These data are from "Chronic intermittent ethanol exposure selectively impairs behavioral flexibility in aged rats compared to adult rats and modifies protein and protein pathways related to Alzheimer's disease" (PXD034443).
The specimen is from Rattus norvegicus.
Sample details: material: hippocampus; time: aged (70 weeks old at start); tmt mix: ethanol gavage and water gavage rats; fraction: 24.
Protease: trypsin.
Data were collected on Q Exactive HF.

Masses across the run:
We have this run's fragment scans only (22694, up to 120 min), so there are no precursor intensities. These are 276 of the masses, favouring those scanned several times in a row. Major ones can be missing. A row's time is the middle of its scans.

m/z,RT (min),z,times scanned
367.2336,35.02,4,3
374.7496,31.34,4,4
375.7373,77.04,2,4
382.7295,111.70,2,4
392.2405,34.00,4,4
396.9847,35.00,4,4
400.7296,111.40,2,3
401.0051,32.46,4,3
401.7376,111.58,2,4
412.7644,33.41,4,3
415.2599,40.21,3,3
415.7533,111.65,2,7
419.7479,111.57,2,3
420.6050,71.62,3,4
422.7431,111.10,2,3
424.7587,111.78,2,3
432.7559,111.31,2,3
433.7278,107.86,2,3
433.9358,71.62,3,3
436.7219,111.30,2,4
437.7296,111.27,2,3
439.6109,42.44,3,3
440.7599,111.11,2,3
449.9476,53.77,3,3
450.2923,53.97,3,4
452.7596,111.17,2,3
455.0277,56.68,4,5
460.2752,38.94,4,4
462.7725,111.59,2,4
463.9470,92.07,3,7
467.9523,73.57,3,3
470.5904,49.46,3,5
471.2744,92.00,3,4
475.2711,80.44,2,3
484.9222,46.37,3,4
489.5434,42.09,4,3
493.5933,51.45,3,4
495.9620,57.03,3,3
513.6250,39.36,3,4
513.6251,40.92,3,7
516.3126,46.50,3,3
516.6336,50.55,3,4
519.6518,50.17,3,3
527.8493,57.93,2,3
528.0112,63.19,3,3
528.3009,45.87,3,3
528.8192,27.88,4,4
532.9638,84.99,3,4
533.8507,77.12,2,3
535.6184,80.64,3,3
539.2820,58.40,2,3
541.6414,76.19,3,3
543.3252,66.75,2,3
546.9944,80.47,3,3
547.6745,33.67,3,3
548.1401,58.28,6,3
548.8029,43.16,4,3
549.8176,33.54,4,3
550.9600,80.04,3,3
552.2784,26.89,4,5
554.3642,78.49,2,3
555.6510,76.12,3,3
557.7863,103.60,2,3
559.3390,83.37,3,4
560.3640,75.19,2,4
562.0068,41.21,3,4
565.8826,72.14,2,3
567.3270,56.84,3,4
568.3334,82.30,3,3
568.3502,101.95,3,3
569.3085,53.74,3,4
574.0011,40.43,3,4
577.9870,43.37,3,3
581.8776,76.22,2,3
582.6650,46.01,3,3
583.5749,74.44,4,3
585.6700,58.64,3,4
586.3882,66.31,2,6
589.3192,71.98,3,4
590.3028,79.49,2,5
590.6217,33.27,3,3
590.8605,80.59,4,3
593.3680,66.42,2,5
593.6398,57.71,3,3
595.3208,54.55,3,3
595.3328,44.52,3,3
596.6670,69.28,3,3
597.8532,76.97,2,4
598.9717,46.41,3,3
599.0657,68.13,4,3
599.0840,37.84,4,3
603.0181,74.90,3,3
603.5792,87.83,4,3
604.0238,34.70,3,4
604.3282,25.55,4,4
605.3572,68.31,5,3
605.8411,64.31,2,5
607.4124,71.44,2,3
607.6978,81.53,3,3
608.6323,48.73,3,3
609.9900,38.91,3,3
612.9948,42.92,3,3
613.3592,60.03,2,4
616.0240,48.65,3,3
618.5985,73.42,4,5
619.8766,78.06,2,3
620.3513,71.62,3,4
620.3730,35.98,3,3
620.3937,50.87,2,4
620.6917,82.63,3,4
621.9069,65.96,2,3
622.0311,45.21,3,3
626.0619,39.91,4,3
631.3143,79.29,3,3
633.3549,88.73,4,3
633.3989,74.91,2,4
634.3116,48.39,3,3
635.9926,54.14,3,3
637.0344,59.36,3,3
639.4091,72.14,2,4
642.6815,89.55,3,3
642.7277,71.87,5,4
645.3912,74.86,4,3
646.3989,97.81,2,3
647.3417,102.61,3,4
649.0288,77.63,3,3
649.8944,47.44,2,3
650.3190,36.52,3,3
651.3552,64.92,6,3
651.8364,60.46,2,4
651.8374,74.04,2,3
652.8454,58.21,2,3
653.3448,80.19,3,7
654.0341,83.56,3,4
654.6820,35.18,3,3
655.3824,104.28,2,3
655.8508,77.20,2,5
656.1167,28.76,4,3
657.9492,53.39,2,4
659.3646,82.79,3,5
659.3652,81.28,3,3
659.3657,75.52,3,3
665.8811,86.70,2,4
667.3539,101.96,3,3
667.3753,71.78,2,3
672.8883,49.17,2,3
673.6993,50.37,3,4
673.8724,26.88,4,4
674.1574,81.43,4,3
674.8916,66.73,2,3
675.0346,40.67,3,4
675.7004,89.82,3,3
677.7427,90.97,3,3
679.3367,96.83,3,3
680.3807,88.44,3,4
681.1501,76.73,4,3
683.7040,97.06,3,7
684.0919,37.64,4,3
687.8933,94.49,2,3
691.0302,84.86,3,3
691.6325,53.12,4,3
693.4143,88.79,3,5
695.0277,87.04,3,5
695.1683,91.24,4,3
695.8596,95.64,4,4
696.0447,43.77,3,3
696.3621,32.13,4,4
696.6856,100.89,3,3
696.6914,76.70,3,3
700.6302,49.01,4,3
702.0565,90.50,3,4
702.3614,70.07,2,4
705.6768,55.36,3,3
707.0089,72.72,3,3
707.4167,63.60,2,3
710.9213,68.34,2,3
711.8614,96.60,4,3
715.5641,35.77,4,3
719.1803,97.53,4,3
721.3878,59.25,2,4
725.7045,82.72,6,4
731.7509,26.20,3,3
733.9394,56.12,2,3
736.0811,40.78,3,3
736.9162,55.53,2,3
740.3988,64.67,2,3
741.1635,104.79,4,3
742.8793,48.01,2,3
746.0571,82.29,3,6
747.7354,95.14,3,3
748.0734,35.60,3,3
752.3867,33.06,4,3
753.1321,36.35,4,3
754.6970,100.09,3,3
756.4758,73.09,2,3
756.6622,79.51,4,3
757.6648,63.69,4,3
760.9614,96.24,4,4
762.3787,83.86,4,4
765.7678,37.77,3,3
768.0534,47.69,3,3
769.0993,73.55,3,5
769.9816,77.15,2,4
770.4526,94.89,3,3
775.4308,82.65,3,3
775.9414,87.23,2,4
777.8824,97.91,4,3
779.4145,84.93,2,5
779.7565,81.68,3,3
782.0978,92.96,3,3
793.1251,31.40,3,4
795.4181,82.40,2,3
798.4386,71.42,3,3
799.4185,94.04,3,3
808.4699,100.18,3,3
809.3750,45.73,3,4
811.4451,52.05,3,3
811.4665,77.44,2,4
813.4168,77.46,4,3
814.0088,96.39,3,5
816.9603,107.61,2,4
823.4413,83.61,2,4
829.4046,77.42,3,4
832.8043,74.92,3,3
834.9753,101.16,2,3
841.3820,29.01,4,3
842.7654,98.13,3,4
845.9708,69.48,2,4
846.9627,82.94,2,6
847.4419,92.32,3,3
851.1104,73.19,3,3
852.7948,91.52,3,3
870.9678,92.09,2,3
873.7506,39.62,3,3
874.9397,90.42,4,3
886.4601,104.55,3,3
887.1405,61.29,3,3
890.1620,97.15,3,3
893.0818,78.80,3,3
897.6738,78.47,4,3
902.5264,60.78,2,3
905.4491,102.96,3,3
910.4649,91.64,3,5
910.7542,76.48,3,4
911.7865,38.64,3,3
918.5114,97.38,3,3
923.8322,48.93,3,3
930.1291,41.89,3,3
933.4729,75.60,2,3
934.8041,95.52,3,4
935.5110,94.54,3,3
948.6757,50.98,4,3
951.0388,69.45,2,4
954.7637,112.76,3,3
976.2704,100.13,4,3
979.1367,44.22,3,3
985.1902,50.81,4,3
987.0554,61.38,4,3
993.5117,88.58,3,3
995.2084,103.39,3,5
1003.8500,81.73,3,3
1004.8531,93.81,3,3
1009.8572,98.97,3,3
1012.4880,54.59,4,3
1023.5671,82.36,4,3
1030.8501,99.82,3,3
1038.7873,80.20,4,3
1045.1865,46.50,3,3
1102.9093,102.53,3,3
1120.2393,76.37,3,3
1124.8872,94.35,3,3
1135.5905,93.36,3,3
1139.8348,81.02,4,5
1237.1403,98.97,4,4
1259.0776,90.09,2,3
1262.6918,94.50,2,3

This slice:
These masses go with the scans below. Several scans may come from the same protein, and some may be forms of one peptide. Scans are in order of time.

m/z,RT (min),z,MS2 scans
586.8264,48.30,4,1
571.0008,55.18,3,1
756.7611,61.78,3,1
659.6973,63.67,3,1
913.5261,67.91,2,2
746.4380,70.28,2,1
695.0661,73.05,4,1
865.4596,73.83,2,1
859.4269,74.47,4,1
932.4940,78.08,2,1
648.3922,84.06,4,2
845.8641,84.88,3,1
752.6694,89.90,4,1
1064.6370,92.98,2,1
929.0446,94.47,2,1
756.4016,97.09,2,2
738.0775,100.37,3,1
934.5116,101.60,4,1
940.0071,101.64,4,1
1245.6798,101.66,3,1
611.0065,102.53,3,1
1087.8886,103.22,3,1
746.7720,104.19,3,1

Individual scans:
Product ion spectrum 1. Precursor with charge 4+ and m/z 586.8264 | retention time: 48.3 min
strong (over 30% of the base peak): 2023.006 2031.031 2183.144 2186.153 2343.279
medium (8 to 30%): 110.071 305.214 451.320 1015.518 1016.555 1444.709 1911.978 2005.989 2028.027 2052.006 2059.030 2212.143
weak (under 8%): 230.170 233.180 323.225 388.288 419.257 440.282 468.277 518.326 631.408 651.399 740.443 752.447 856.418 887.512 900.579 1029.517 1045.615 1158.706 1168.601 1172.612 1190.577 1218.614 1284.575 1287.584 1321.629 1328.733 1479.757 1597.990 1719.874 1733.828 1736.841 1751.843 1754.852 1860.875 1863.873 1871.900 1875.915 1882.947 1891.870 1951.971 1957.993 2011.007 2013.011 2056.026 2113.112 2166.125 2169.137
Leading candidate: [+304.2071]-YK[+304.2071]PESDELTAEK[+304.2071], carrying a sodium ion in place of a proton (+21.982 Da) at an undetermined site [40%]; or something unlisted [60%]
Protein: Protein disulfide-isomerase (P4hb, P04785), if the peptide is right
Matched peaks:
| m/z | ion |
|---|---|
| 451.320 | y1 |
| 651.399 | y3 |
| 752.447 | y4 |
| 1016.555 | y6 |
| 1218.614 | y8 |
| 1444.709 | y10 |
| 468.277 | b1 |
| 900.579 | b2 |
| 1328.733 | b6 |
| 1479.757 | b7 |
| 440.282 | a1 |
| 305.214 | cleaved tag |

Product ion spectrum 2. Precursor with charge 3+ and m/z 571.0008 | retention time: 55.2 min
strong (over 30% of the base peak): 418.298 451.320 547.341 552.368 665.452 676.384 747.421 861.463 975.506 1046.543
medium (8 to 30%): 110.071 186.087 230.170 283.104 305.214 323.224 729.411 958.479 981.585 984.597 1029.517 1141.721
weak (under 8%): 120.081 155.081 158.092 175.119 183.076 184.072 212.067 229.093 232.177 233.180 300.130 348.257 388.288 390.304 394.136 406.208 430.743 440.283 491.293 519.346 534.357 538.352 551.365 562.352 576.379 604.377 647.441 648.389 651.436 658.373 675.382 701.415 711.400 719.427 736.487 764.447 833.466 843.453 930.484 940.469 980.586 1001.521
Leading candidate: [+304.2071]-LEEANNALTK[+304.2071] [99%]
Protein: Rho-associated protein kinase 1 (Rock1, Q63644)
Matched peaks:
| m/z | ion |
|---|---|
| 451.320 | y1 |
| 552.368 | y2 |
| 665.452 | y3 |
| 736.487 | y4 |
| 418.298 | b1 |
| 547.341 | b2 |
| 676.384 | b3 |
| 747.421 | b4 |
| 861.463 | b5 |
| 975.506 | b6 |
| 1046.543 | b7 |
| 534.357 | y2-H2O |
| 647.441 | y3-H2O |
| 658.373 | b3-H2O |
| 729.411 | b4-H2O |
| 843.453 | b5-H2O |
| 958.479 | b6-NH3 |
| 1029.517 | b7-NH3 |
| 390.304 | a1 |
| 519.346 | a2 |
| 648.389 | a3 |
| 719.427 | a4 |
| 833.466 | a5 |
| 158.092 | int. AN-CO |
| 186.087 | int. AN |
| 229.093 | int. NN |
| 300.130 | int. ANN |
| 305.214 | cleaved tag |

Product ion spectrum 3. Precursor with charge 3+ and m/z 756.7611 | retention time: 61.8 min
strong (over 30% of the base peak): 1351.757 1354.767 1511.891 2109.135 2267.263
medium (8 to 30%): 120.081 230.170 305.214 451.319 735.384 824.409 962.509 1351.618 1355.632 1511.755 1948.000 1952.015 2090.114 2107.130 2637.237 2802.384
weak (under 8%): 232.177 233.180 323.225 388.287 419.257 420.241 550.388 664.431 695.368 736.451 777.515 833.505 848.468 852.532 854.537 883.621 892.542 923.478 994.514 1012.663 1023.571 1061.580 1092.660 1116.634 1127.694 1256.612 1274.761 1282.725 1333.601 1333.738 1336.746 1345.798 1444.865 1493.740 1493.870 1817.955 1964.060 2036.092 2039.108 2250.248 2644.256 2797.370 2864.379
Leading candidate: [+304.2071]-NFEEVAFDEK[+304.2071]K[+304.2071] [90%]
Protein: Protein disulfide-isomerase (P4hb, P04785)
Matched peaks:
| m/z | ion |
|---|---|
| 451.319 | y1 |
| 883.621 | y2 |
| 1012.663 | y3 |
| 1127.694 | y4 |
| 1274.761 | y5 |
| 1345.798 | y6 |
| 1444.865 | y7 |
| 419.257 | b1 |
| 695.368 | b3 |
| 824.409 | b4 |
| 923.478 | b5 |
| 994.514 | b6 |
| 1256.612 | b8 |
| 1817.955 | b10 |
| 120.081 | imm(F) |
| 305.214 | cleaved tag |

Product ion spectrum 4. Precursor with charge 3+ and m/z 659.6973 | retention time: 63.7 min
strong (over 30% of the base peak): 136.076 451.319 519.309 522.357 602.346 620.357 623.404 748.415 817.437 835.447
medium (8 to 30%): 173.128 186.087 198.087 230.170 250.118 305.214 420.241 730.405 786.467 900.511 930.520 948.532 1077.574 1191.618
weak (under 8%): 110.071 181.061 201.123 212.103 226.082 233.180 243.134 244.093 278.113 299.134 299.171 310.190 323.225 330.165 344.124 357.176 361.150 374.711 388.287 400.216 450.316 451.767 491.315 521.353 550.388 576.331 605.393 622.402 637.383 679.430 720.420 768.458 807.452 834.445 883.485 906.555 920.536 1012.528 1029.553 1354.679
Leading candidate: [+304.2071]-DVTQSLENYTAK[+304.2071] [99%]
Protein: Trafficking protein particle complex subunit 9 (Trappc9, E9PU02)
Matched peaks:
| m/z | ion |
|---|---|
| 451.319 | y1 |
| 522.357 | y2 |
| 623.404 | y3 |
| 786.467 | y4 |
| 900.511 | y5 |
| 1029.553 | y6 |
| 420.241 | b1 |
| 519.309 | b2 |
| 620.357 | b3 |
| 748.415 | b4 |
| 835.447 | b5 |
| 948.532 | b6 |
| 1077.574 | b7 |
| 1191.618 | b8 |
| 1354.679 | b9 |
| 605.393 | y3-H2O |
| 768.458 | y4-H2O |
| 883.485 | y5-NH3 |
| 1012.528 | y6-NH3 |
| 602.346 | b3-H2O |
| 730.405 | b4-H2O |
| 817.437 | b5-H2O |
| 930.520 | b6-H2O |
| 491.315 | a2 |
| 720.420 | a4 |
| 807.452 | a5 |
| 920.536 | a6 |
| 173.128 | int. VT-CO |
| 201.123 | int. VT |
| 226.082 | int. EN-H2O |
| 243.134 | int. LE |
| 244.093 | int. EN |
| 250.118 | int. NY-CO |
| 278.113 | int. NY |
| 330.165 | int. SLE |
| 357.176 | int. LEN |
| 136.076 | imm(Y) |
| 305.214 | cleaved tag |

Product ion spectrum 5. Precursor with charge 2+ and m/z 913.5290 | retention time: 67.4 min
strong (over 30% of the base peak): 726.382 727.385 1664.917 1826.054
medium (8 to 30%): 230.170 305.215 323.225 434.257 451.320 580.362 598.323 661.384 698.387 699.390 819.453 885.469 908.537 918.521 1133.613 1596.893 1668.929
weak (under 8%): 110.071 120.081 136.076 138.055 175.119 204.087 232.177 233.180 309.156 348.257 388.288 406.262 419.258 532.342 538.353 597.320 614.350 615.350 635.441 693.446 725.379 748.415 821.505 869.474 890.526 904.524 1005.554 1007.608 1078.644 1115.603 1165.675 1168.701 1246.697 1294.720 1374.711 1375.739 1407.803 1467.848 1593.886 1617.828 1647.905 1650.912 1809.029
Leading candidate: [+304.2071]-NLESAVSQIEK[+304.2071] [99%]
Protein: Rho-associated protein kinase 1 (Rock1, Q63644)
Matched peaks:
| m/z | ion |
|---|---|
| 451.320 | y1 |
| 580.362 | y2 |
| 693.446 | y3 |
| 821.505 | y4 |
| 908.537 | y5 |
| 1007.608 | y6 |
| 1078.644 | y7 |
| 1165.675 | y8 |
| 1294.720 | y9 |
| 1407.803 | y10 |
| 419.258 | b1 |
| 532.342 | b2 |
| 661.384 | b3 |
| 748.415 | b4 |
| 819.453 | b5 |
| 918.521 | b6 |
| 1005.554 | b7 |
| 1133.613 | b8 |
| 1246.697 | b9 |
| 1375.739 | b10 |
| 890.526 | y5-H2O |
| 1115.603 | b8-H2O |
| 904.524 | precursor-H2O²⁺ |
| 1826.054 | precursor |
| 305.215 | cleaved tag |

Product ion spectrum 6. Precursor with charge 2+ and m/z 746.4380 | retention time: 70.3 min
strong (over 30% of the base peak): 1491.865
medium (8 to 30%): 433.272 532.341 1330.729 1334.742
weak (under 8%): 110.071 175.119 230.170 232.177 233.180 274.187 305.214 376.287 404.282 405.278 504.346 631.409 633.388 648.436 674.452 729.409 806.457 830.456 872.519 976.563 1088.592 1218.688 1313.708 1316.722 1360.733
Leading candidate: [+304.2071]-VSEVSLGLEVR [90%]
Protein: Bridge-like lipid transfer protein family member 3A (Bltp3a, A0A8I5ZTR4)
Matched peaks:
| m/z | ion |
|---|---|
| 175.119 | y1 |
| 274.187 | y2 |
| 872.519 | y8 |
| 1088.592 | y10 |
| 404.282 | b1 |
| 806.457 | b5 |
| 976.563 | b7 |
| 1218.688 | b9 |
| 376.287 | a1 |
| 1491.865 | precursor |
| 305.214 | cleaved tag |

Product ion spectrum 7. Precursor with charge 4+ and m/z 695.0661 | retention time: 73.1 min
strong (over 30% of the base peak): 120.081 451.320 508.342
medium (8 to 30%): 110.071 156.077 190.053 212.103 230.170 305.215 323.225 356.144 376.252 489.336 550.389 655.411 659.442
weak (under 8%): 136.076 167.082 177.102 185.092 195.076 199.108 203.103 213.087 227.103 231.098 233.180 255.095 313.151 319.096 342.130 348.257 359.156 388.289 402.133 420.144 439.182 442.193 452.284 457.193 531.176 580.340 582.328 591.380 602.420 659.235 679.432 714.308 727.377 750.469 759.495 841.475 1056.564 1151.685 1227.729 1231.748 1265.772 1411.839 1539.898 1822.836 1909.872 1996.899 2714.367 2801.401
Leading candidate: [+42.0106]-M[+15.9949]ETEQPEETFPNTETNGEFGK[+304.2071] [90%]
Protein: Heterogeneous nuclear ribonucleoprotein K (Hnrnpk, P61980)
Matched peaks:
| m/z | ion |
|---|---|
| 451.320 | y1 |
| 508.342 | y2 |
| 655.411 | y3 |
| 841.475 | y5 |
| 1056.564 | y7 |
| 190.053 | b1 |
| 319.096 | b2 |
| 420.144 | b3 |
| 356.144 | b3-CH4SO |
| 402.133 | b3-H2O |
| 531.176 | b4-H2O |
| 659.235 | b5-H2O |
| 199.108 | int. PE-CO |
| 203.103 | int. ET-CO |
| 212.103 | int. PN |
| 213.087 | int. ET-H2O |
| 227.103 | int. PE |
| 231.098 | int. ET |
| 313.151 | int. PNT |
| 359.156 | int. TEQ |
| 442.193 | int. PNTE |
| 457.193 | int. PEET |
| 120.081 | imm(F) |
| 305.215 | cleaved tag |

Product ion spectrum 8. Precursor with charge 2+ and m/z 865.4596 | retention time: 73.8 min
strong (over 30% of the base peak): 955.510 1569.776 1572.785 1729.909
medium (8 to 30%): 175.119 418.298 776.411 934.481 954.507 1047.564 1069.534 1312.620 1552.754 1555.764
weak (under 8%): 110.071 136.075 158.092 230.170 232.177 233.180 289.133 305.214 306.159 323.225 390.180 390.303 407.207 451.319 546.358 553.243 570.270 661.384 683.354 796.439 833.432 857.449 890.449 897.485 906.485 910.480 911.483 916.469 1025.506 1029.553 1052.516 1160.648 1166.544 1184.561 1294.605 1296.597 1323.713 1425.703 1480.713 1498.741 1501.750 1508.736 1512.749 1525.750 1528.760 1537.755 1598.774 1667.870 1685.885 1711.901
Leading candidate: [+304.2071]-IQDDGTLLYTMR [99%]
Protein: Gamma-aminobutyric acid receptor subunit alpha-2 (Gabra2, P23576)
Matched peaks:
| m/z | ion |
|---|---|
| 175.119 | y1 |
| 306.159 | y2 |
| 407.207 | y3 |
| 570.270 | y4 |
| 683.354 | y5 |
| 796.439 | y6 |
| 897.485 | y7 |
| 954.507 | y8 |
| 1069.534 | y9 |
| 1184.561 | y10 |
| 1312.620 | y11 |
| 418.298 | b1 |
| 546.358 | b2 |
| 661.384 | b3 |
| 776.411 | b4 |
| 833.432 | b5 |
| 934.481 | b6 |
| 1047.564 | b7 |
| 1160.648 | b8 |
| 1323.713 | b9 |
| 158.092 | y1-NH3 |
| 289.133 | y2-NH3 |
| 390.180 | y3-NH3 |
| 553.243 | y4-NH3 |
| 1052.516 | y9-NH3 |
| 1166.544 | y10-H2O |
| 1294.605 | y11-H2O |
| 916.469 | b6-H2O |
| 1029.553 | b7-H2O |
| 390.303 | a1 |
| 906.485 | a6 |
| 1729.909 | precursor |
| 136.075 | imm(Y) |
| 305.214 | cleaved tag |

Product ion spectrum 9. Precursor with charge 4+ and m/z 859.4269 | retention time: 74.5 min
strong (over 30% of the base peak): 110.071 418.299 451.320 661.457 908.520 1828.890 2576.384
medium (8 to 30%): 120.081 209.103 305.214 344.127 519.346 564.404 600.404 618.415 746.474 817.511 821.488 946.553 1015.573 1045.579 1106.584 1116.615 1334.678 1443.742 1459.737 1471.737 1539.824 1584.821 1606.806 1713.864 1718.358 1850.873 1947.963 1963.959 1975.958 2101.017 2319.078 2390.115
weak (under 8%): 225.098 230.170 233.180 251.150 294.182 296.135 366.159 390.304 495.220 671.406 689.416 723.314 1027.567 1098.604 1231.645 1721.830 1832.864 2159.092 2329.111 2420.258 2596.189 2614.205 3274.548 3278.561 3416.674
Leading candidate: [+304.2071]-LTVQAEC[+57.0215]PMHLEDFPMDAHSC[+57.0215]PLK[+304.2071] [99%]
Protein: Gamma-aminobutyric acid receptor subunit alpha-2 (Gabra2, P23576)
Matched peaks:
| m/z | ion |
|---|---|
| 451.320 | y1 |
| 564.404 | y2 |
| 661.457 | y3 |
| 821.488 | y4 |
| 908.520 | y5 |
| 1045.579 | y6 |
| 1116.615 | y7 |
| 1231.645 | y8 |
| 1459.737 | y10 |
| 1606.806 | y11 |
| 1721.830 | y12 |
| 1850.873 | y13 |
| 1963.959 | y14 |
| 2101.017 | y15 |
| 2329.111 | y17 |
| 418.299 | b1 |
| 519.346 | b2 |
| 618.415 | b3 |
| 746.474 | b4 |
| 817.511 | b5 |
| 946.553 | b6 |
| 1106.584 | b7 |
| 1334.678 | b9 |
| 1471.737 | b10 |
| 1584.821 | b11 |
| 1713.864 | b12 |
| 1828.890 | b13 |
| 1975.958 | b14 |
| 2319.078 | b17 |
| 2390.115 | b18 |
| 2614.205 | b20 |
| 1027.567 | y6-H2O |
| 1098.604 | y7-H2O |
| 1832.864 | y13-H2O |
| 600.404 | b3-H2O |
| 2596.189 | b20-H2O |
| 390.304 | a1 |
| 1443.742 | a10 |
| 1947.963 | a14 |
| 209.103 | int. AH |
| 225.098 | int. HS |
| 251.150 | int. HL |
| 296.135 | int. AHS |
| 344.127 | int. PMD |
| 366.159 | int. PMH |
| 495.220 | int. HLED |
| 723.314 | int. PMHLED |
| 110.071 | imm(H) |
| 120.081 | imm(F) |
| 305.214 | cleaved tag |

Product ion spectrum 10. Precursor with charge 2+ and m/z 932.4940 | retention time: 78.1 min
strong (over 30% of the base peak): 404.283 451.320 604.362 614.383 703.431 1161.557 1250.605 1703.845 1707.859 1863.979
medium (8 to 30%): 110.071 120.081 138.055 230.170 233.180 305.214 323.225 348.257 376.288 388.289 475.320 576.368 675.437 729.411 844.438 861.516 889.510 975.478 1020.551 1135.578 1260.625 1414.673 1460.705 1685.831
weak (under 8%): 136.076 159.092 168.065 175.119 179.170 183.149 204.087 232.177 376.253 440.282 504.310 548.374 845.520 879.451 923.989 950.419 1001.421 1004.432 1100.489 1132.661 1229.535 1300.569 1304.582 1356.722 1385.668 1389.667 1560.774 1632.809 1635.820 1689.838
Leading candidate: [+304.2071]-VAEVWMDDYK[+304.2071] [99%]
Protein: Polypeptide N-acetylgalactosaminyltransferase (Galnt17, A0A9K3Y768)
Matched peaks:
| m/z | ion |
|---|---|
| 451.320 | y1 |
| 614.383 | y2 |
| 729.411 | y3 |
| 844.438 | y4 |
| 975.478 | y5 |
| 1161.557 | y6 |
| 1260.625 | y7 |
| 1389.667 | y8 |
| 1460.705 | y9 |
| 404.283 | b1 |
| 475.320 | b2 |
| 604.362 | b3 |
| 703.431 | b4 |
| 889.510 | b5 |
| 1020.551 | b6 |
| 1135.578 | b7 |
| 1250.605 | b8 |
| 376.288 | a1 |
| 576.368 | a3 |
| 675.437 | a4 |
| 861.516 | a5 |
| 923.989 | precursor-NH3²⁺ |
| 1863.979 | precursor |
| 136.076 | imm(Y) |
| 159.092 | imm(W) |
| 305.214 | cleaved tag |

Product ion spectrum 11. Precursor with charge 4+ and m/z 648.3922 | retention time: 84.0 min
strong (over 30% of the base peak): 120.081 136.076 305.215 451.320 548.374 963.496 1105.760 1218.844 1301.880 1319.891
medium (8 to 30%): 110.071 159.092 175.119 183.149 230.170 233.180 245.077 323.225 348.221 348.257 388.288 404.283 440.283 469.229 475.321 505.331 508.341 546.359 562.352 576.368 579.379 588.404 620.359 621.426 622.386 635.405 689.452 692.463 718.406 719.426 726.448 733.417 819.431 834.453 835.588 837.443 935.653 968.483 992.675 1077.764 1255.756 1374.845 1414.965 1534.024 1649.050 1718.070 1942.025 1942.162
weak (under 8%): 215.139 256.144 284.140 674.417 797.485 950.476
Leading candidate: [+304.2071]-K[+304.2071]VVGLITITDC[+57.0215]FSPK[+304.2071] [98%]
Protein: Trafficking protein particle complex subunit 9 (Trappc9, E9PU02)
Matched peaks:
| m/z | ion |
|---|---|
| 451.320 | y1 |
| 548.374 | y2 |
| 635.405 | y3 |
| 935.653 | b3 |
| 992.675 | b4 |
| 1105.760 | b5 |
| 1218.844 | b6 |
| 1319.891 | b7 |
| 1534.024 | b9 |
| 1649.050 | b10 |
| 1301.880 | b7-H2O |
| 1414.965 | b8-H2O |
| 1077.764 | a5 |
| 215.139 | int. IT |
| 120.081 | imm(F) |
| 305.215 | cleaved tag |
Probable co-eluting peptide: [+304.2071]-DLSVDELAAFQK[+304.2071] (3+, m/z 648.70): y2 579.379, b3 620.359, b4 719.426, y3 726.448, y4 797.485, b5 834.453, b6 963.496

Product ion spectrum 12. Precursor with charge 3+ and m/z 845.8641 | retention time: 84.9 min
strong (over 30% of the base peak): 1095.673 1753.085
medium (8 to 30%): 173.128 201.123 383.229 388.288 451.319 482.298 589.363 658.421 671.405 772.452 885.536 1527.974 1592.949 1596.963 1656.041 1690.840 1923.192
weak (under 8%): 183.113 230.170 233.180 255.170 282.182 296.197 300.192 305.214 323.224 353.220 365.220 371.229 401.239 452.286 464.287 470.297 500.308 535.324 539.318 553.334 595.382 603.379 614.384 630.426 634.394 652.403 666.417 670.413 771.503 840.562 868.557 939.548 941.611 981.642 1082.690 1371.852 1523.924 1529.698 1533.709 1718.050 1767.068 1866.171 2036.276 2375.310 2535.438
Leading candidate: SLVTVLGIPQK[+304.2071]PIITGYK[+304.2071] [99%]
Protein: Cell adhesion molecule 3 (Cadm3, Q1WIM3)
Matched peaks:
| m/z | ion |
|---|---|
| 451.319 | y1 |
| 614.384 | y2 |
| 671.405 | y3 |
| 772.452 | y4 |
| 885.536 | y5 |
| 1095.673 | y7 |
| 1527.974 | y8 |
| 1656.041 | y9 |
| 1753.085 | y10 |
| 1866.171 | y11 |
| 1923.192 | y12 |
| 2036.276 | y13 |
| 201.123 | b2 |
| 300.192 | b3 |
| 401.239 | b4 |
| 500.308 | b5 |
| 670.413 | b7 |
| 183.113 | b2-H2O |
| 282.182 | b3-H2O |
| 383.229 | b4-H2O |
| 482.298 | b5-H2O |
| 595.382 | b6-H2O |
| 652.403 | b7-H2O |
| 173.128 | a2 |
| 371.229 | int. TVLG |
| 658.421 | int. PQK[+304.2071] |
| 771.503 | int. IPQK[+304.2071] |
| 868.557 | int. PQK[+304.2071]PI |
| 981.642 | int. PQK[+304.2071]PII |
| 305.214 | cleaved tag |

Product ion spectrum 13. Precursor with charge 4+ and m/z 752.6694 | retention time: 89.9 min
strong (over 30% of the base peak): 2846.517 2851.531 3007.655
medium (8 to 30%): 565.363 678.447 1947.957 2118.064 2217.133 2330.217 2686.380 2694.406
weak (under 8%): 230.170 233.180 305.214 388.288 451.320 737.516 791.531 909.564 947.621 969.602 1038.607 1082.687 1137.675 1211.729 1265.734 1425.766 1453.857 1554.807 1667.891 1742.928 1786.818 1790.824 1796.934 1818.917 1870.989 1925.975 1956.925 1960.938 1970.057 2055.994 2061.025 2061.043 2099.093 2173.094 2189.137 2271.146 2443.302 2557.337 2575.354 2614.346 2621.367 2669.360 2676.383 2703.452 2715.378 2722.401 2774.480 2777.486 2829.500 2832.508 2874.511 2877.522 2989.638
Leading candidate: [+304.2071]-K[+304.2071]GDEVQC[+57.0215]EIEELGVIINK[+304.2071] with a sodium ion in place of a proton (+21.982 Da) (unlocalised) [90%]
Protein: Oxaloacetate tautomerase Fahd2a, mitochondrial (Fahd2a, B2RYW9)
Matched peaks:
| m/z | ion |
|---|---|
| 451.320 | y1 |
| 565.363 | y2 |
| 678.447 | y3 |
| 791.531 | y4 |
| 947.621 | y6 |
| 1211.729 | y8 |
| 1453.857 | y10 |
| 1742.928 | y12 |
| 1870.989 | y13 |
| 1970.057 | y14 |
| 2099.093 | y15 |
| 2271.146 | y17 |
| 737.516 | b1 |
| 909.564 | b3 |
| 1038.607 | b4 |
| 1137.675 | b5 |
| 1265.734 | b6 |
| 1425.766 | b7 |
| 1554.807 | b8 |
| 1667.891 | b9 |
| 1796.934 | b10 |
| 1947.957 | b11 |
| 2061.043 | b12 |
| 2118.064 | b13 |
| 2217.133 | b14 |
| 2330.217 | b15 |
| 2443.302 | b16 |
| 2557.337 | b17 |
| 2189.137 | a14 |
| 3007.655 | precursor |
| 305.214 | cleaved tag |

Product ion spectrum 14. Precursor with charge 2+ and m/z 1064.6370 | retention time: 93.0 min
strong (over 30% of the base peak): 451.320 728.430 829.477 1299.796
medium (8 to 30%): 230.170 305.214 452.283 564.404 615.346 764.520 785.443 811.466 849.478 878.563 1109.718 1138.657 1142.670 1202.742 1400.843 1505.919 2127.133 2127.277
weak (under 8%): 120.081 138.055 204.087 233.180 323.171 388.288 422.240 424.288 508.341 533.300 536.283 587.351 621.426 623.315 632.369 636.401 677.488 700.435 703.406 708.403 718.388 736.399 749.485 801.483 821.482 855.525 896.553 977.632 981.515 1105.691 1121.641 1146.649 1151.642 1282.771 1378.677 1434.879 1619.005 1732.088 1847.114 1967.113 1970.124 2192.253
Leading candidate: [+304.2071]-FYLTPPQVNSILK[+304.2071] [99%]
Protein: [Pyruvate dehydrogenase [acetyl-transferring]]-phosphatase 1, mitochondrial (Pdp1, O88483)
Matched peaks:
| m/z | ion |
|---|---|
| 451.320 | y1 |
| 564.404 | y2 |
| 677.488 | y3 |
| 764.520 | y4 |
| 878.563 | y5 |
| 977.632 | y6 |
| 1105.691 | y7 |
| 1202.742 | y8 |
| 1299.796 | y9 |
| 1400.843 | y10 |
| 452.283 | b1 |
| 615.346 | b2 |
| 728.430 | b3 |
| 829.477 | b4 |
| 1151.642 | b7 |
| 1282.771 | y9-NH3 |
| 811.466 | b4-H2O |
| 424.288 | a1 |
| 587.351 | a2 |
| 700.435 | a3 |
| 801.483 | a4 |
| 323.171 | int. PPQ |
| 422.240 | int. PPQV |
| 536.283 | int. PPQVN |
| 623.315 | int. PPQVNS |
| 120.081 | imm(F) |
| 305.214 | cleaved tag |

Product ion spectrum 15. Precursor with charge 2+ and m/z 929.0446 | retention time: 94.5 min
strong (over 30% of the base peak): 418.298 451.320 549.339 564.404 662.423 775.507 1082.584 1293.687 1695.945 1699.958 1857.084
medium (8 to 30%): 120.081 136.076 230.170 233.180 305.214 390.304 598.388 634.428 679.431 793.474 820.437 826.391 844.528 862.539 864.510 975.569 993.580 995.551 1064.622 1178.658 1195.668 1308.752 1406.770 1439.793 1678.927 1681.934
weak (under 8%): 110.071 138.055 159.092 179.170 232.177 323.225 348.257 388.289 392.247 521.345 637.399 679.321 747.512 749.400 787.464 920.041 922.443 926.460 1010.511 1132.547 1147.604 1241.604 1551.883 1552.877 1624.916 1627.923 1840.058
Leading candidate: [+304.2071]-LMLISMANDLK[+304.2071] [99%]
Protein: Dehydrogenase/reductase 7 (Dhrs7, D4A0T8)
Matched peaks:
| m/z | ion |
|---|---|
| 451.320 | y1 |
| 564.404 | y2 |
| 679.431 | y3 |
| 793.474 | y4 |
| 864.510 | y5 |
| 995.551 | y6 |
| 1082.584 | y7 |
| 1195.668 | y8 |
| 1308.752 | y9 |
| 1439.793 | y10 |
| 418.298 | b1 |
| 549.339 | b2 |
| 662.423 | b3 |
| 775.507 | b4 |
| 862.539 | b5 |
| 993.580 | b6 |
| 1064.622 | b7 |
| 1178.658 | b8 |
| 1293.687 | b9 |
| 1406.770 | b10 |
| 844.528 | b5-H2O |
| 975.569 | b6-H2O |
| 390.304 | a1 |
| 521.345 | a2 |
| 634.428 | a3 |
| 747.512 | a4 |
| 920.041 | precursor-H2O²⁺ |
| 1857.084 | precursor |
| 305.214 | cleaved tag |

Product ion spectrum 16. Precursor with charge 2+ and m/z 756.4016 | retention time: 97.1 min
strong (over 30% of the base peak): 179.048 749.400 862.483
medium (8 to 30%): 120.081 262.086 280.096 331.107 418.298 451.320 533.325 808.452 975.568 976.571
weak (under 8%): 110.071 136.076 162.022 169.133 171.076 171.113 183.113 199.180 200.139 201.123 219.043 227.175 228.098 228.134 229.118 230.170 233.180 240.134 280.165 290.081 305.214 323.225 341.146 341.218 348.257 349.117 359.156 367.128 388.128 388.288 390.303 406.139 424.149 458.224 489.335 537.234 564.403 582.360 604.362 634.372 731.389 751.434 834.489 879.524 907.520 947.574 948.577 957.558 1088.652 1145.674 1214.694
Leading candidate: [+304.2071]-LDTDILLGSTC[+57.0215] [99%]
Protein: Glycerol-3-phosphate phosphatase (Pgp, D3ZDK7)
Matched peaks:
| m/z | ion |
|---|---|
| 179.048 | y1 |
| 280.096 | y2 |
| 367.128 | y3 |
| 424.149 | y4 |
| 537.234 | y5 |
| 418.298 | b1 |
| 533.325 | b2 |
| 634.372 | b3 |
| 749.400 | b4 |
| 862.483 | b5 |
| 975.568 | b6 |
| 1088.652 | b7 |
| 1145.674 | b8 |
| 262.086 | y2-H2O |
| 349.117 | y3-H2O |
| 406.139 | y4-H2O |
| 731.389 | b4-H2O |
| 957.558 | b6-H2O |
| 1214.694 | b9-H2O |
| 390.303 | a1 |
| 834.489 | a5 |
| 947.574 | a6 |
| 171.113 | int. LG |
| 199.180 | int. IL-CO |
| 201.123 | int. DI-CO |
| 227.175 | int. IL |
| 229.118 | int. DI |
| 305.214 | cleaved tag |
| 948.577 | a6 iso1 |
| 976.571 | b6 iso1 |

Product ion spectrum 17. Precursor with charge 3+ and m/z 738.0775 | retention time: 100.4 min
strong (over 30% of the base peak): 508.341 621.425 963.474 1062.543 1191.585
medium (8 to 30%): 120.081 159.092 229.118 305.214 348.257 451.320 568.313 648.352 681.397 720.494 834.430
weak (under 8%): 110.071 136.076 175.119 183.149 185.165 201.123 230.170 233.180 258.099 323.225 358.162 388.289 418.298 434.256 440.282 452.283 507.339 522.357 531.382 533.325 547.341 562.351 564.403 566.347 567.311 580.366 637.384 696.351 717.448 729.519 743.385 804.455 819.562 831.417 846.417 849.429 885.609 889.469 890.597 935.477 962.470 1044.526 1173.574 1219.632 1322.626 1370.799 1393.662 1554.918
Leading candidate: [+304.2071]-EVDWEVEMAVVIGK[+304.2071] [99%]
Protein: Oxaloacetate tautomerase Fahd2a, mitochondrial (Fahd2a, B2RYW9)
Matched peaks:
| m/z | ion |
|---|---|
| 451.320 | y1 |
| 508.341 | y2 |
| 621.425 | y3 |
| 720.494 | y4 |
| 819.562 | y5 |
| 890.597 | y6 |
| 434.256 | b1 |
| 533.325 | b2 |
| 648.352 | b3 |
| 834.430 | b4 |
| 963.474 | b5 |
| 1062.543 | b6 |
| 1191.585 | b7 |
| 1322.626 | b8 |
| 1393.662 | b9 |
| 1044.526 | b6-H2O |
| 1173.574 | b7-H2O |
| 935.477 | a5 |
| 201.123 | int. EV-CO |
| 229.118 | int. EV |
| 358.162 | int. EVE |
| 159.092 | imm(W) |
| 305.214 | cleaved tag |

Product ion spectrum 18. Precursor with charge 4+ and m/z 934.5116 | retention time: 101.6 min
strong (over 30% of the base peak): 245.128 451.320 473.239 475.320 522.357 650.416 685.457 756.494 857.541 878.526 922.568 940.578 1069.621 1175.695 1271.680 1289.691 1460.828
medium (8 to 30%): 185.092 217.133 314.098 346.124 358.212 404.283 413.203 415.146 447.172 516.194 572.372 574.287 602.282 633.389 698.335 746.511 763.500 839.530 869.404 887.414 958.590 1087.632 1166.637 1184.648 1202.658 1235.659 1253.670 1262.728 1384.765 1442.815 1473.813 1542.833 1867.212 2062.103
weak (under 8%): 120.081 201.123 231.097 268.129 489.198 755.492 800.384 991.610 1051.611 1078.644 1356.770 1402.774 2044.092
Leading candidate: [+304.2071]-VAPLATTEDSLASIPFIDEPTSPSIDLQAK[+304.2071] [99%]
Protein: Rho GTPase activating protein 23 (Arhgap23, F1M2D4)
Matched peaks:
| m/z | ion |
|---|---|
| 451.320 | y1 |
| 522.357 | y2 |
| 650.416 | y3 |
| 763.500 | y4 |
| 878.526 | y5 |
| 991.610 | y6 |
| 1078.644 | y7 |
| 1175.695 | y8 |
| 1262.728 | y9 |
| 1460.828 | y11 |
| 2062.103 | y16 |
| 404.283 | b1 |
| 475.320 | b2 |
| 572.372 | b3 |
| 685.457 | b4 |
| 756.494 | b5 |
| 857.541 | b6 |
| 958.590 | b7 |
| 1087.632 | b8 |
| 1202.658 | b9 |
| 1289.691 | b10 |
| 1402.774 | b11 |
| 1473.813 | b12 |
| 633.389 | y3-NH3 |
| 1442.815 | y11-H2O |
| 2044.092 | y16-H2O |
| 839.530 | b6-H2O |
| 940.578 | b7-H2O |
| 1069.621 | b8-H2O |
| 1184.648 | b9-H2O |
| 1271.680 | b10-H2O |
| 1384.765 | b11-H2O |
| 1542.833 | b13-H2O |
| 185.092 | int. SP |
| 201.123 | int. SL |
| 217.133 | int. PF-CO |
| 231.097 | int. TE |
| 245.128 | int. PF |
| 346.124 | int. TED |
| 358.212 | int. IPF |
| 413.203 | int. PSID |
| 447.172 | int. TTED |
| 473.239 | int. PFID |
| 602.282 | int. PFIDE |
| 120.081 | imm(F) |

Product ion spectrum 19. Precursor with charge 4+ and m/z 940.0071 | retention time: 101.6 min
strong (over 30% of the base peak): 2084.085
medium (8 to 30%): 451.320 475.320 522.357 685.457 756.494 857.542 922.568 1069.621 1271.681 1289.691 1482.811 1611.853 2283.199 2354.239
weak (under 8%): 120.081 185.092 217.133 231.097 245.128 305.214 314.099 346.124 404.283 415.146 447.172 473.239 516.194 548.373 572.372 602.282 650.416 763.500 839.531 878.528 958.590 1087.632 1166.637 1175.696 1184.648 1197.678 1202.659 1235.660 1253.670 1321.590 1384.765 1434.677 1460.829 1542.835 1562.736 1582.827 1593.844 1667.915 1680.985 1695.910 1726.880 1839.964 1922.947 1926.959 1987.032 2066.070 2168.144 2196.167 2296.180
Compared with scan 18, this peptide measures about 21.98 Da heavier. Recurring here: scan 18's b10, y1, y2, y3, y4, y5, y8 and y11. Moved by the same mass: that scan's y16 to 2084.085.
Leading candidate: [+304.2071]-VAPLATTEDSLASIPFIDEPTSPSIDLQAK[+304.2071] + a sodium ion in place of a proton (+21.982 Da) (site open) [90%]
Protein: Rho GTPase activating protein 23 (Arhgap23, F1M2D4)
Matched peaks:
| m/z | ion |
|---|---|
| 451.320 | y1 |
| 522.357 | y2 |
| 650.416 | y3 |
| 763.500 | y4 |
| 878.528 | y5 |
| 1175.696 | y8 |
| 1460.829 | y11 |
| 1611.853 | y12 |
| 1726.880 | y13 |
| 1839.964 | y14 |
| 1987.032 | y15 |
| 2084.085 | y16 |
| 404.283 | b1 |
| 475.320 | b2 |
| 572.372 | b3 |
| 685.457 | b4 |
| 756.494 | b5 |
| 857.542 | b6 |
| 958.590 | b7 |
| 1087.632 | b8 |
| 1202.659 | b9 |
| 1289.691 | b10 |
| 1593.844 | y12-H2O |
| 2066.070 | y16-H2O |
| 839.531 | b6-H2O |
| 1069.621 | b8-H2O |
| 1184.648 | b9-H2O |
| 1271.681 | b10-H2O |
| 1384.765 | b11-H2O |
| 1542.835 | b13-H2O |
| 185.092 | int. SP |
| 217.133 | int. PF-CO |
| 231.097 | int. TE |
| 245.128 | int. PF |
| 346.124 | int. TED |
| 447.172 | int. TTED |
| 473.239 | int. PFID |
| 120.081 | imm(F) |
| 305.214 | cleaved tag |

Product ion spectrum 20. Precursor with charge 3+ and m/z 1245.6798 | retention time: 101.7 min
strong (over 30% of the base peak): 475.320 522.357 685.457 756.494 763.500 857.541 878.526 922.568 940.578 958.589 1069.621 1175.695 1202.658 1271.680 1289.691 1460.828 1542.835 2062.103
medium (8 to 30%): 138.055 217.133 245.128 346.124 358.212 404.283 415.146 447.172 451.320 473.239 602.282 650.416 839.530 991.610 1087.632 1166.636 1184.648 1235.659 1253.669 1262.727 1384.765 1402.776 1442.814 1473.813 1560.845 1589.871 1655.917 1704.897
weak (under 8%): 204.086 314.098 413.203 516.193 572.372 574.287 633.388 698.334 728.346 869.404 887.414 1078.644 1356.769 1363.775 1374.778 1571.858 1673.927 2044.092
Same neutral mass as scan 18, in a different charge state and at about the same time. Recurring here: that scan's y4, y5, y6, y7, y8, y9, y11 and y16.
Leading candidate: [+304.2071]-VAPLATTEDSLASIPFIDEPTSPSIDLQAK[+304.2071] [99%]
Protein: Rho GTPase activating protein 23 (Arhgap23, F1M2D4)
Matched peaks:
| m/z | ion |
|---|---|
| 451.320 | y1 |
| 522.357 | y2 |
| 650.416 | y3 |
| 763.500 | y4 |
| 878.526 | y5 |
| 991.610 | y6 |
| 1078.644 | y7 |
| 1175.695 | y8 |
| 1262.727 | y9 |
| 1363.775 | y10 |
| 1460.828 | y11 |
| 1589.871 | y12 |
| 1704.897 | y13 |
| 2062.103 | y16 |
| 404.283 | b1 |
| 475.320 | b2 |
| 572.372 | b3 |
| 685.457 | b4 |
| 756.494 | b5 |
| 857.541 | b6 |
| 958.589 | b7 |
| 1087.632 | b8 |
| 1202.658 | b9 |
| 1289.691 | b10 |
| 1402.776 | b11 |
| 1473.813 | b12 |
| 1560.845 | b13 |
| 1673.927 | b14 |
| 633.388 | y3-NH3 |
| 1442.814 | y11-H2O |
| 1571.858 | y12-H2O |
| 2044.092 | y16-H2O |
| 839.530 | b6-H2O |
| 940.578 | b7-H2O |
| 1069.621 | b8-H2O |
| 1184.648 | b9-H2O |
| 1271.680 | b10-H2O |
| 1384.765 | b11-H2O |
| 1542.835 | b13-H2O |
| 1655.917 | b14-H2O |
| 1374.778 | a11 |
| 217.133 | int. PF-CO |
| 245.128 | int. PF |
| 346.124 | int. TED |
| 358.212 | int. IPF |
| 413.203 | int. PSID |
| 447.172 | int. TTED |
| 473.239 | int. PFID |
| 602.282 | int. PFIDE |

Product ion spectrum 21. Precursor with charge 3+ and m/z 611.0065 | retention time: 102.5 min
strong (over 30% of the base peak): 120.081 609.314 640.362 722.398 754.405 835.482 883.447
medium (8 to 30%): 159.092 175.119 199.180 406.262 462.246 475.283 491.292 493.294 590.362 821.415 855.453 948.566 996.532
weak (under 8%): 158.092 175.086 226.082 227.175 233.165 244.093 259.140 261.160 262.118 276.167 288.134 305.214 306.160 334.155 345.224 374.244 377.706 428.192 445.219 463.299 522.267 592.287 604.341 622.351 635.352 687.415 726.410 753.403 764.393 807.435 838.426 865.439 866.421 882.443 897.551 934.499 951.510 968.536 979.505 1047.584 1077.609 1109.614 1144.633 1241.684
Leading candidate: [+304.2071]-TSFNEILLFWTR [99%]
Protein: C-reactive protein (Crp, P48199)
Matched peaks:
| m/z | ion |
|---|---|
| 175.119 | y1 |
| 276.167 | y2 |
| 462.246 | y3 |
| 609.314 | y4 |
| 722.398 | y5 |
| 835.482 | y6 |
| 948.566 | y7 |
| 1077.609 | y8 |
| 406.262 | b1 |
| 493.294 | b2 |
| 640.362 | b3 |
| 754.405 | b4 |
| 883.447 | b5 |
| 996.532 | b6 |
| 1109.614 | b7 |
| 158.092 | y1-NH3 |
| 259.140 | y2-NH3 |
| 445.219 | y3-NH3 |
| 592.287 | y4-NH3 |
| 475.283 | b2-H2O |
| 622.351 | b3-H2O |
| 865.439 | b5-H2O |
| 866.421 | b5-NH3 |
| 979.505 | b6-NH3 |
| 726.410 | a4 |
| 855.453 | a5 |
| 968.536 | a6 |
| 199.180 | int. IL-CO |
| 226.082 | int. NE-H2O |
| 227.175 | int. IL |
| 233.165 | int. LF-CO |
| 244.093 | int. NE |
| 261.160 | int. LF |
| 262.118 | int. FN |
| 288.134 | int. WT |
| 306.160 | int. FW-CO |
| 334.155 | int. FW |
| 374.244 | int. LLF |
| 120.081 | imm(F) |
| 159.092 | imm(W) |
| 305.214 | cleaved tag |

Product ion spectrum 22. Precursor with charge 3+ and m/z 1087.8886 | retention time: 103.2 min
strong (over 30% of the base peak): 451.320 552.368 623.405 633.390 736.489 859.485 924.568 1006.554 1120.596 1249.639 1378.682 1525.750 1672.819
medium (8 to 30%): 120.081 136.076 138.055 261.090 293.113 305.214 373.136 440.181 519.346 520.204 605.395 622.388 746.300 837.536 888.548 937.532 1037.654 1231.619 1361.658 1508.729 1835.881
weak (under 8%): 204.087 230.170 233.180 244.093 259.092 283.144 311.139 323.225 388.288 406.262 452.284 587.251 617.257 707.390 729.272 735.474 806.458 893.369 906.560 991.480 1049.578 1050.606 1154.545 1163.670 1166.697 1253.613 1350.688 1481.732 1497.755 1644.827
Leading candidate: [+304.2071]-TLNPEFNEEFFYEMELSTLATK[+304.2071] [99%]
Protein: Double C2-like domain-containing protein alpha (Doc2a, P70611)
Matched peaks:
| m/z | ion |
|---|---|
| 451.320 | y1 |
| 552.368 | y2 |
| 623.405 | y3 |
| 736.489 | y4 |
| 837.536 | y5 |
| 924.568 | y6 |
| 1037.654 | y7 |
| 1166.697 | y8 |
| 406.262 | b1 |
| 519.346 | b2 |
| 633.390 | b3 |
| 859.485 | b5 |
| 1006.554 | b6 |
| 1120.596 | b7 |
| 1249.639 | b8 |
| 1378.682 | b9 |
| 1525.750 | b10 |
| 1672.819 | b11 |
| 1835.881 | b12 |
| 906.560 | y6-H2O |
| 1231.619 | b8-H2O |
| 1361.658 | b9-NH3 |
| 1508.729 | b10-NH3 |
| 605.395 | a3 |
| 1350.688 | a9 |
| 1497.755 | a10 |
| 1644.827 | a11 |
| 244.093 | int. NE |
| 259.092 | int. EE |
| 261.090 | int. EM |
| 283.144 | int. FY-CO |
| 293.113 | int. YE |
| 311.139 | int. FY |
| 373.136 | int. NEE |
| 440.181 | int. FYE |
| 520.204 | int. EFNE |
| 587.251 | int. EFFY |
| 617.257 | int. PEFNE |
| 746.300 | int. PEFNEE |
| 120.081 | imm(F) |
| 136.076 | imm(Y) |
| 305.214 | cleaved tag |

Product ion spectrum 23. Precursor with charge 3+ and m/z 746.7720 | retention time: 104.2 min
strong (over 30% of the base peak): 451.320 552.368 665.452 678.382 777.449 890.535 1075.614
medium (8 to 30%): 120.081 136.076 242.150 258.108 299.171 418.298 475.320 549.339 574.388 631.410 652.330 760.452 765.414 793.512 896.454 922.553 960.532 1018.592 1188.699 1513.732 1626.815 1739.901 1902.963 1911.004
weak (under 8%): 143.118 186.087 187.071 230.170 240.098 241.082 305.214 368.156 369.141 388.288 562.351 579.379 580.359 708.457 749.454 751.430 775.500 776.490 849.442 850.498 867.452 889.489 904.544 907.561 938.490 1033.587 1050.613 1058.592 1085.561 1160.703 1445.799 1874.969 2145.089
Leading candidate: [+304.2071]-LMEVLQGLQEQLTK[+304.2071] [99%]
Protein: Bridge-like lipid transfer protein family member 3A (Bltp3a, A0A8I5ZTR4)
Matched peaks:
| m/z | ion |
|---|---|
| 451.320 | y1 |
| 552.368 | y2 |
| 665.452 | y3 |
| 793.512 | y4 |
| 922.553 | y5 |
| 1050.613 | y6 |
| 418.298 | b1 |
| 549.339 | b2 |
| 678.382 | b3 |
| 777.449 | b4 |
| 890.535 | b5 |
| 1018.592 | b6 |
| 1075.614 | b7 |
| 1188.699 | b8 |
| 1445.799 | b10 |
| 775.500 | y4-H2O |
| 776.490 | y4-NH3 |
| 904.544 | y5-H2O |
| 1033.587 | y6-NH3 |
| 1058.592 | b7-NH3 |
| 749.454 | a4 |
| 1160.703 | a8 |
| 186.087 | int. QG |
| 240.098 | int. QE-H2O |
| 242.150 | int. LQ |
| 258.108 | int. QE |
| 299.171 | int. LQG |
| 305.214 | cleaved tag |

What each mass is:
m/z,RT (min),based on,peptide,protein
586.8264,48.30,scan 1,[+304.2071]-YK[+304.2071]PESDELTAEK[+304.2071] with a sodium ion in place of a proton (+21.982 Da); the site is not settled (only a guess),"P4hb, if the peptide is right"
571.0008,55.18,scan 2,[+304.2071]-LEEANNALTK[+304.2071],Rock1
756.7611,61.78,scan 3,[+304.2071]-NFEEVAFDEK[+304.2071]K[+304.2071],P4hb
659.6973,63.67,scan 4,[+304.2071]-DVTQSLENYTAK[+304.2071],Trappc9
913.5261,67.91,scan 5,[+304.2071]-NLESAVSQIEK[+304.2071],Rock1
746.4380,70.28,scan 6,[+304.2071]-VSEVSLGLEVR,Bltp3a
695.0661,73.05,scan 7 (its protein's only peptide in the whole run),[+42.0106]-M[+15.9949]ETEQPEETFPNTETNGEFGK[+304.2071],Hnrnpk (rests on one peptide)
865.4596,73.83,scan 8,[+304.2071]-IQDDGTLLYTMR,Gabra2
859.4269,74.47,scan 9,[+304.2071]-LTVQAEC[+57.0215]PMHLEDFPMDAHSC[+57.0215]PLK[+304.2071],Gabra2
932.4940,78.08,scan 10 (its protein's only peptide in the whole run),[+304.2071]-VAEVWMDDYK[+304.2071],Galnt17 (rests on one peptide)
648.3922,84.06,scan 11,[+304.2071]-K[+304.2071]VVGLITITDC[+57.0215]FSPK[+304.2071],Trappc9
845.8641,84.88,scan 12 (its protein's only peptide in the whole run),SLVTVLGIPQK[+304.2071]PIITGYK[+304.2071],Cadm3 (rests on one peptide)
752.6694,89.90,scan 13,"[+304.2071]-K[+304.2071]GDEVQC[+57.0215]EIEELGVIINK[+304.2071] plus a sodium ion in place of a proton (+21.982 Da), site not determined",Fahd2a
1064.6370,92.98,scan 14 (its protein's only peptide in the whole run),[+304.2071]-FYLTPPQVNSILK[+304.2071],Pdp1 (rests on one peptide)
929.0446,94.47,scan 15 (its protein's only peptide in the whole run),[+304.2071]-LMLISMANDLK[+304.2071],Dhrs7 (rests on one peptide)
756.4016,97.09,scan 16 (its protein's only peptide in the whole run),[+304.2071]-LDTDILLGSTC[+57.0215],Pgp (rests on one peptide)
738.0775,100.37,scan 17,[+304.2071]-EVDWEVEMAVVIGK[+304.2071],Fahd2a
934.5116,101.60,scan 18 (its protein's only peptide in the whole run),[+304.2071]-VAPLATTEDSLASIPFIDEPTSPSIDLQAK[+304.2071],Arhgap23 (rests on one peptide)
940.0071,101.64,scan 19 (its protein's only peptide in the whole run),[+304.2071]-VAPLATTEDSLASIPFIDEPTSPSIDLQAK[+304.2071] with a sodium ion in place of a proton (+21.982 Da) (unlocalised),Arhgap23 (rests on one peptide)
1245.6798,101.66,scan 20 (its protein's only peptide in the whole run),[+304.2071]-VAPLATTEDSLASIPFIDEPTSPSIDLQAK[+304.2071],Arhgap23 (rests on one peptide)
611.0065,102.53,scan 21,[+304.2071]-TSFNEILLFWTR,Crp
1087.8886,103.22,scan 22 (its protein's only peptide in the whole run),[+304.2071]-TLNPEFNEEFFYEMELSTLATK[+304.2071],Doc2a (rests on one peptide)
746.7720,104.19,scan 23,[+304.2071]-LMEVLQGLQEQLTK[+304.2071],Bltp3a

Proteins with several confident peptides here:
- Scans 2 and 5: 2 peptides of Rho-associated protein kinase 1 (Rock1, Q63644). These scans cover residues 476-486 and 941-950 of its 1369 residues.
- Scans 4 and 11: 2 peptides of Trafficking protein particle complex subunit 9 (Trappc9, E9PU02). These scans cover residues 76-90 and 493-504 of its 1139 residues.
- Scans 6 and 23: 2 peptides of Bridge-like lipid transfer protein family member 3A (Bltp3a, A0A8I5ZTR4). These scans cover residues 839-852 and 1190-1200 of its 1447 residues.
- Scans 8 and 9: 2 peptides of Gamma-aminobutyric acid receptor subunit alpha-2 (Gabra2, P23576). These scans cover residues 148-183 of its 451 residues.
- Scans 13 and 17: 2 peptides of Oxaloacetate tautomerase Fahd2a, mitochondrial (Fahd2a, B2RYW9). These scans cover residues 155-168 and 294-311 of its 313 residues.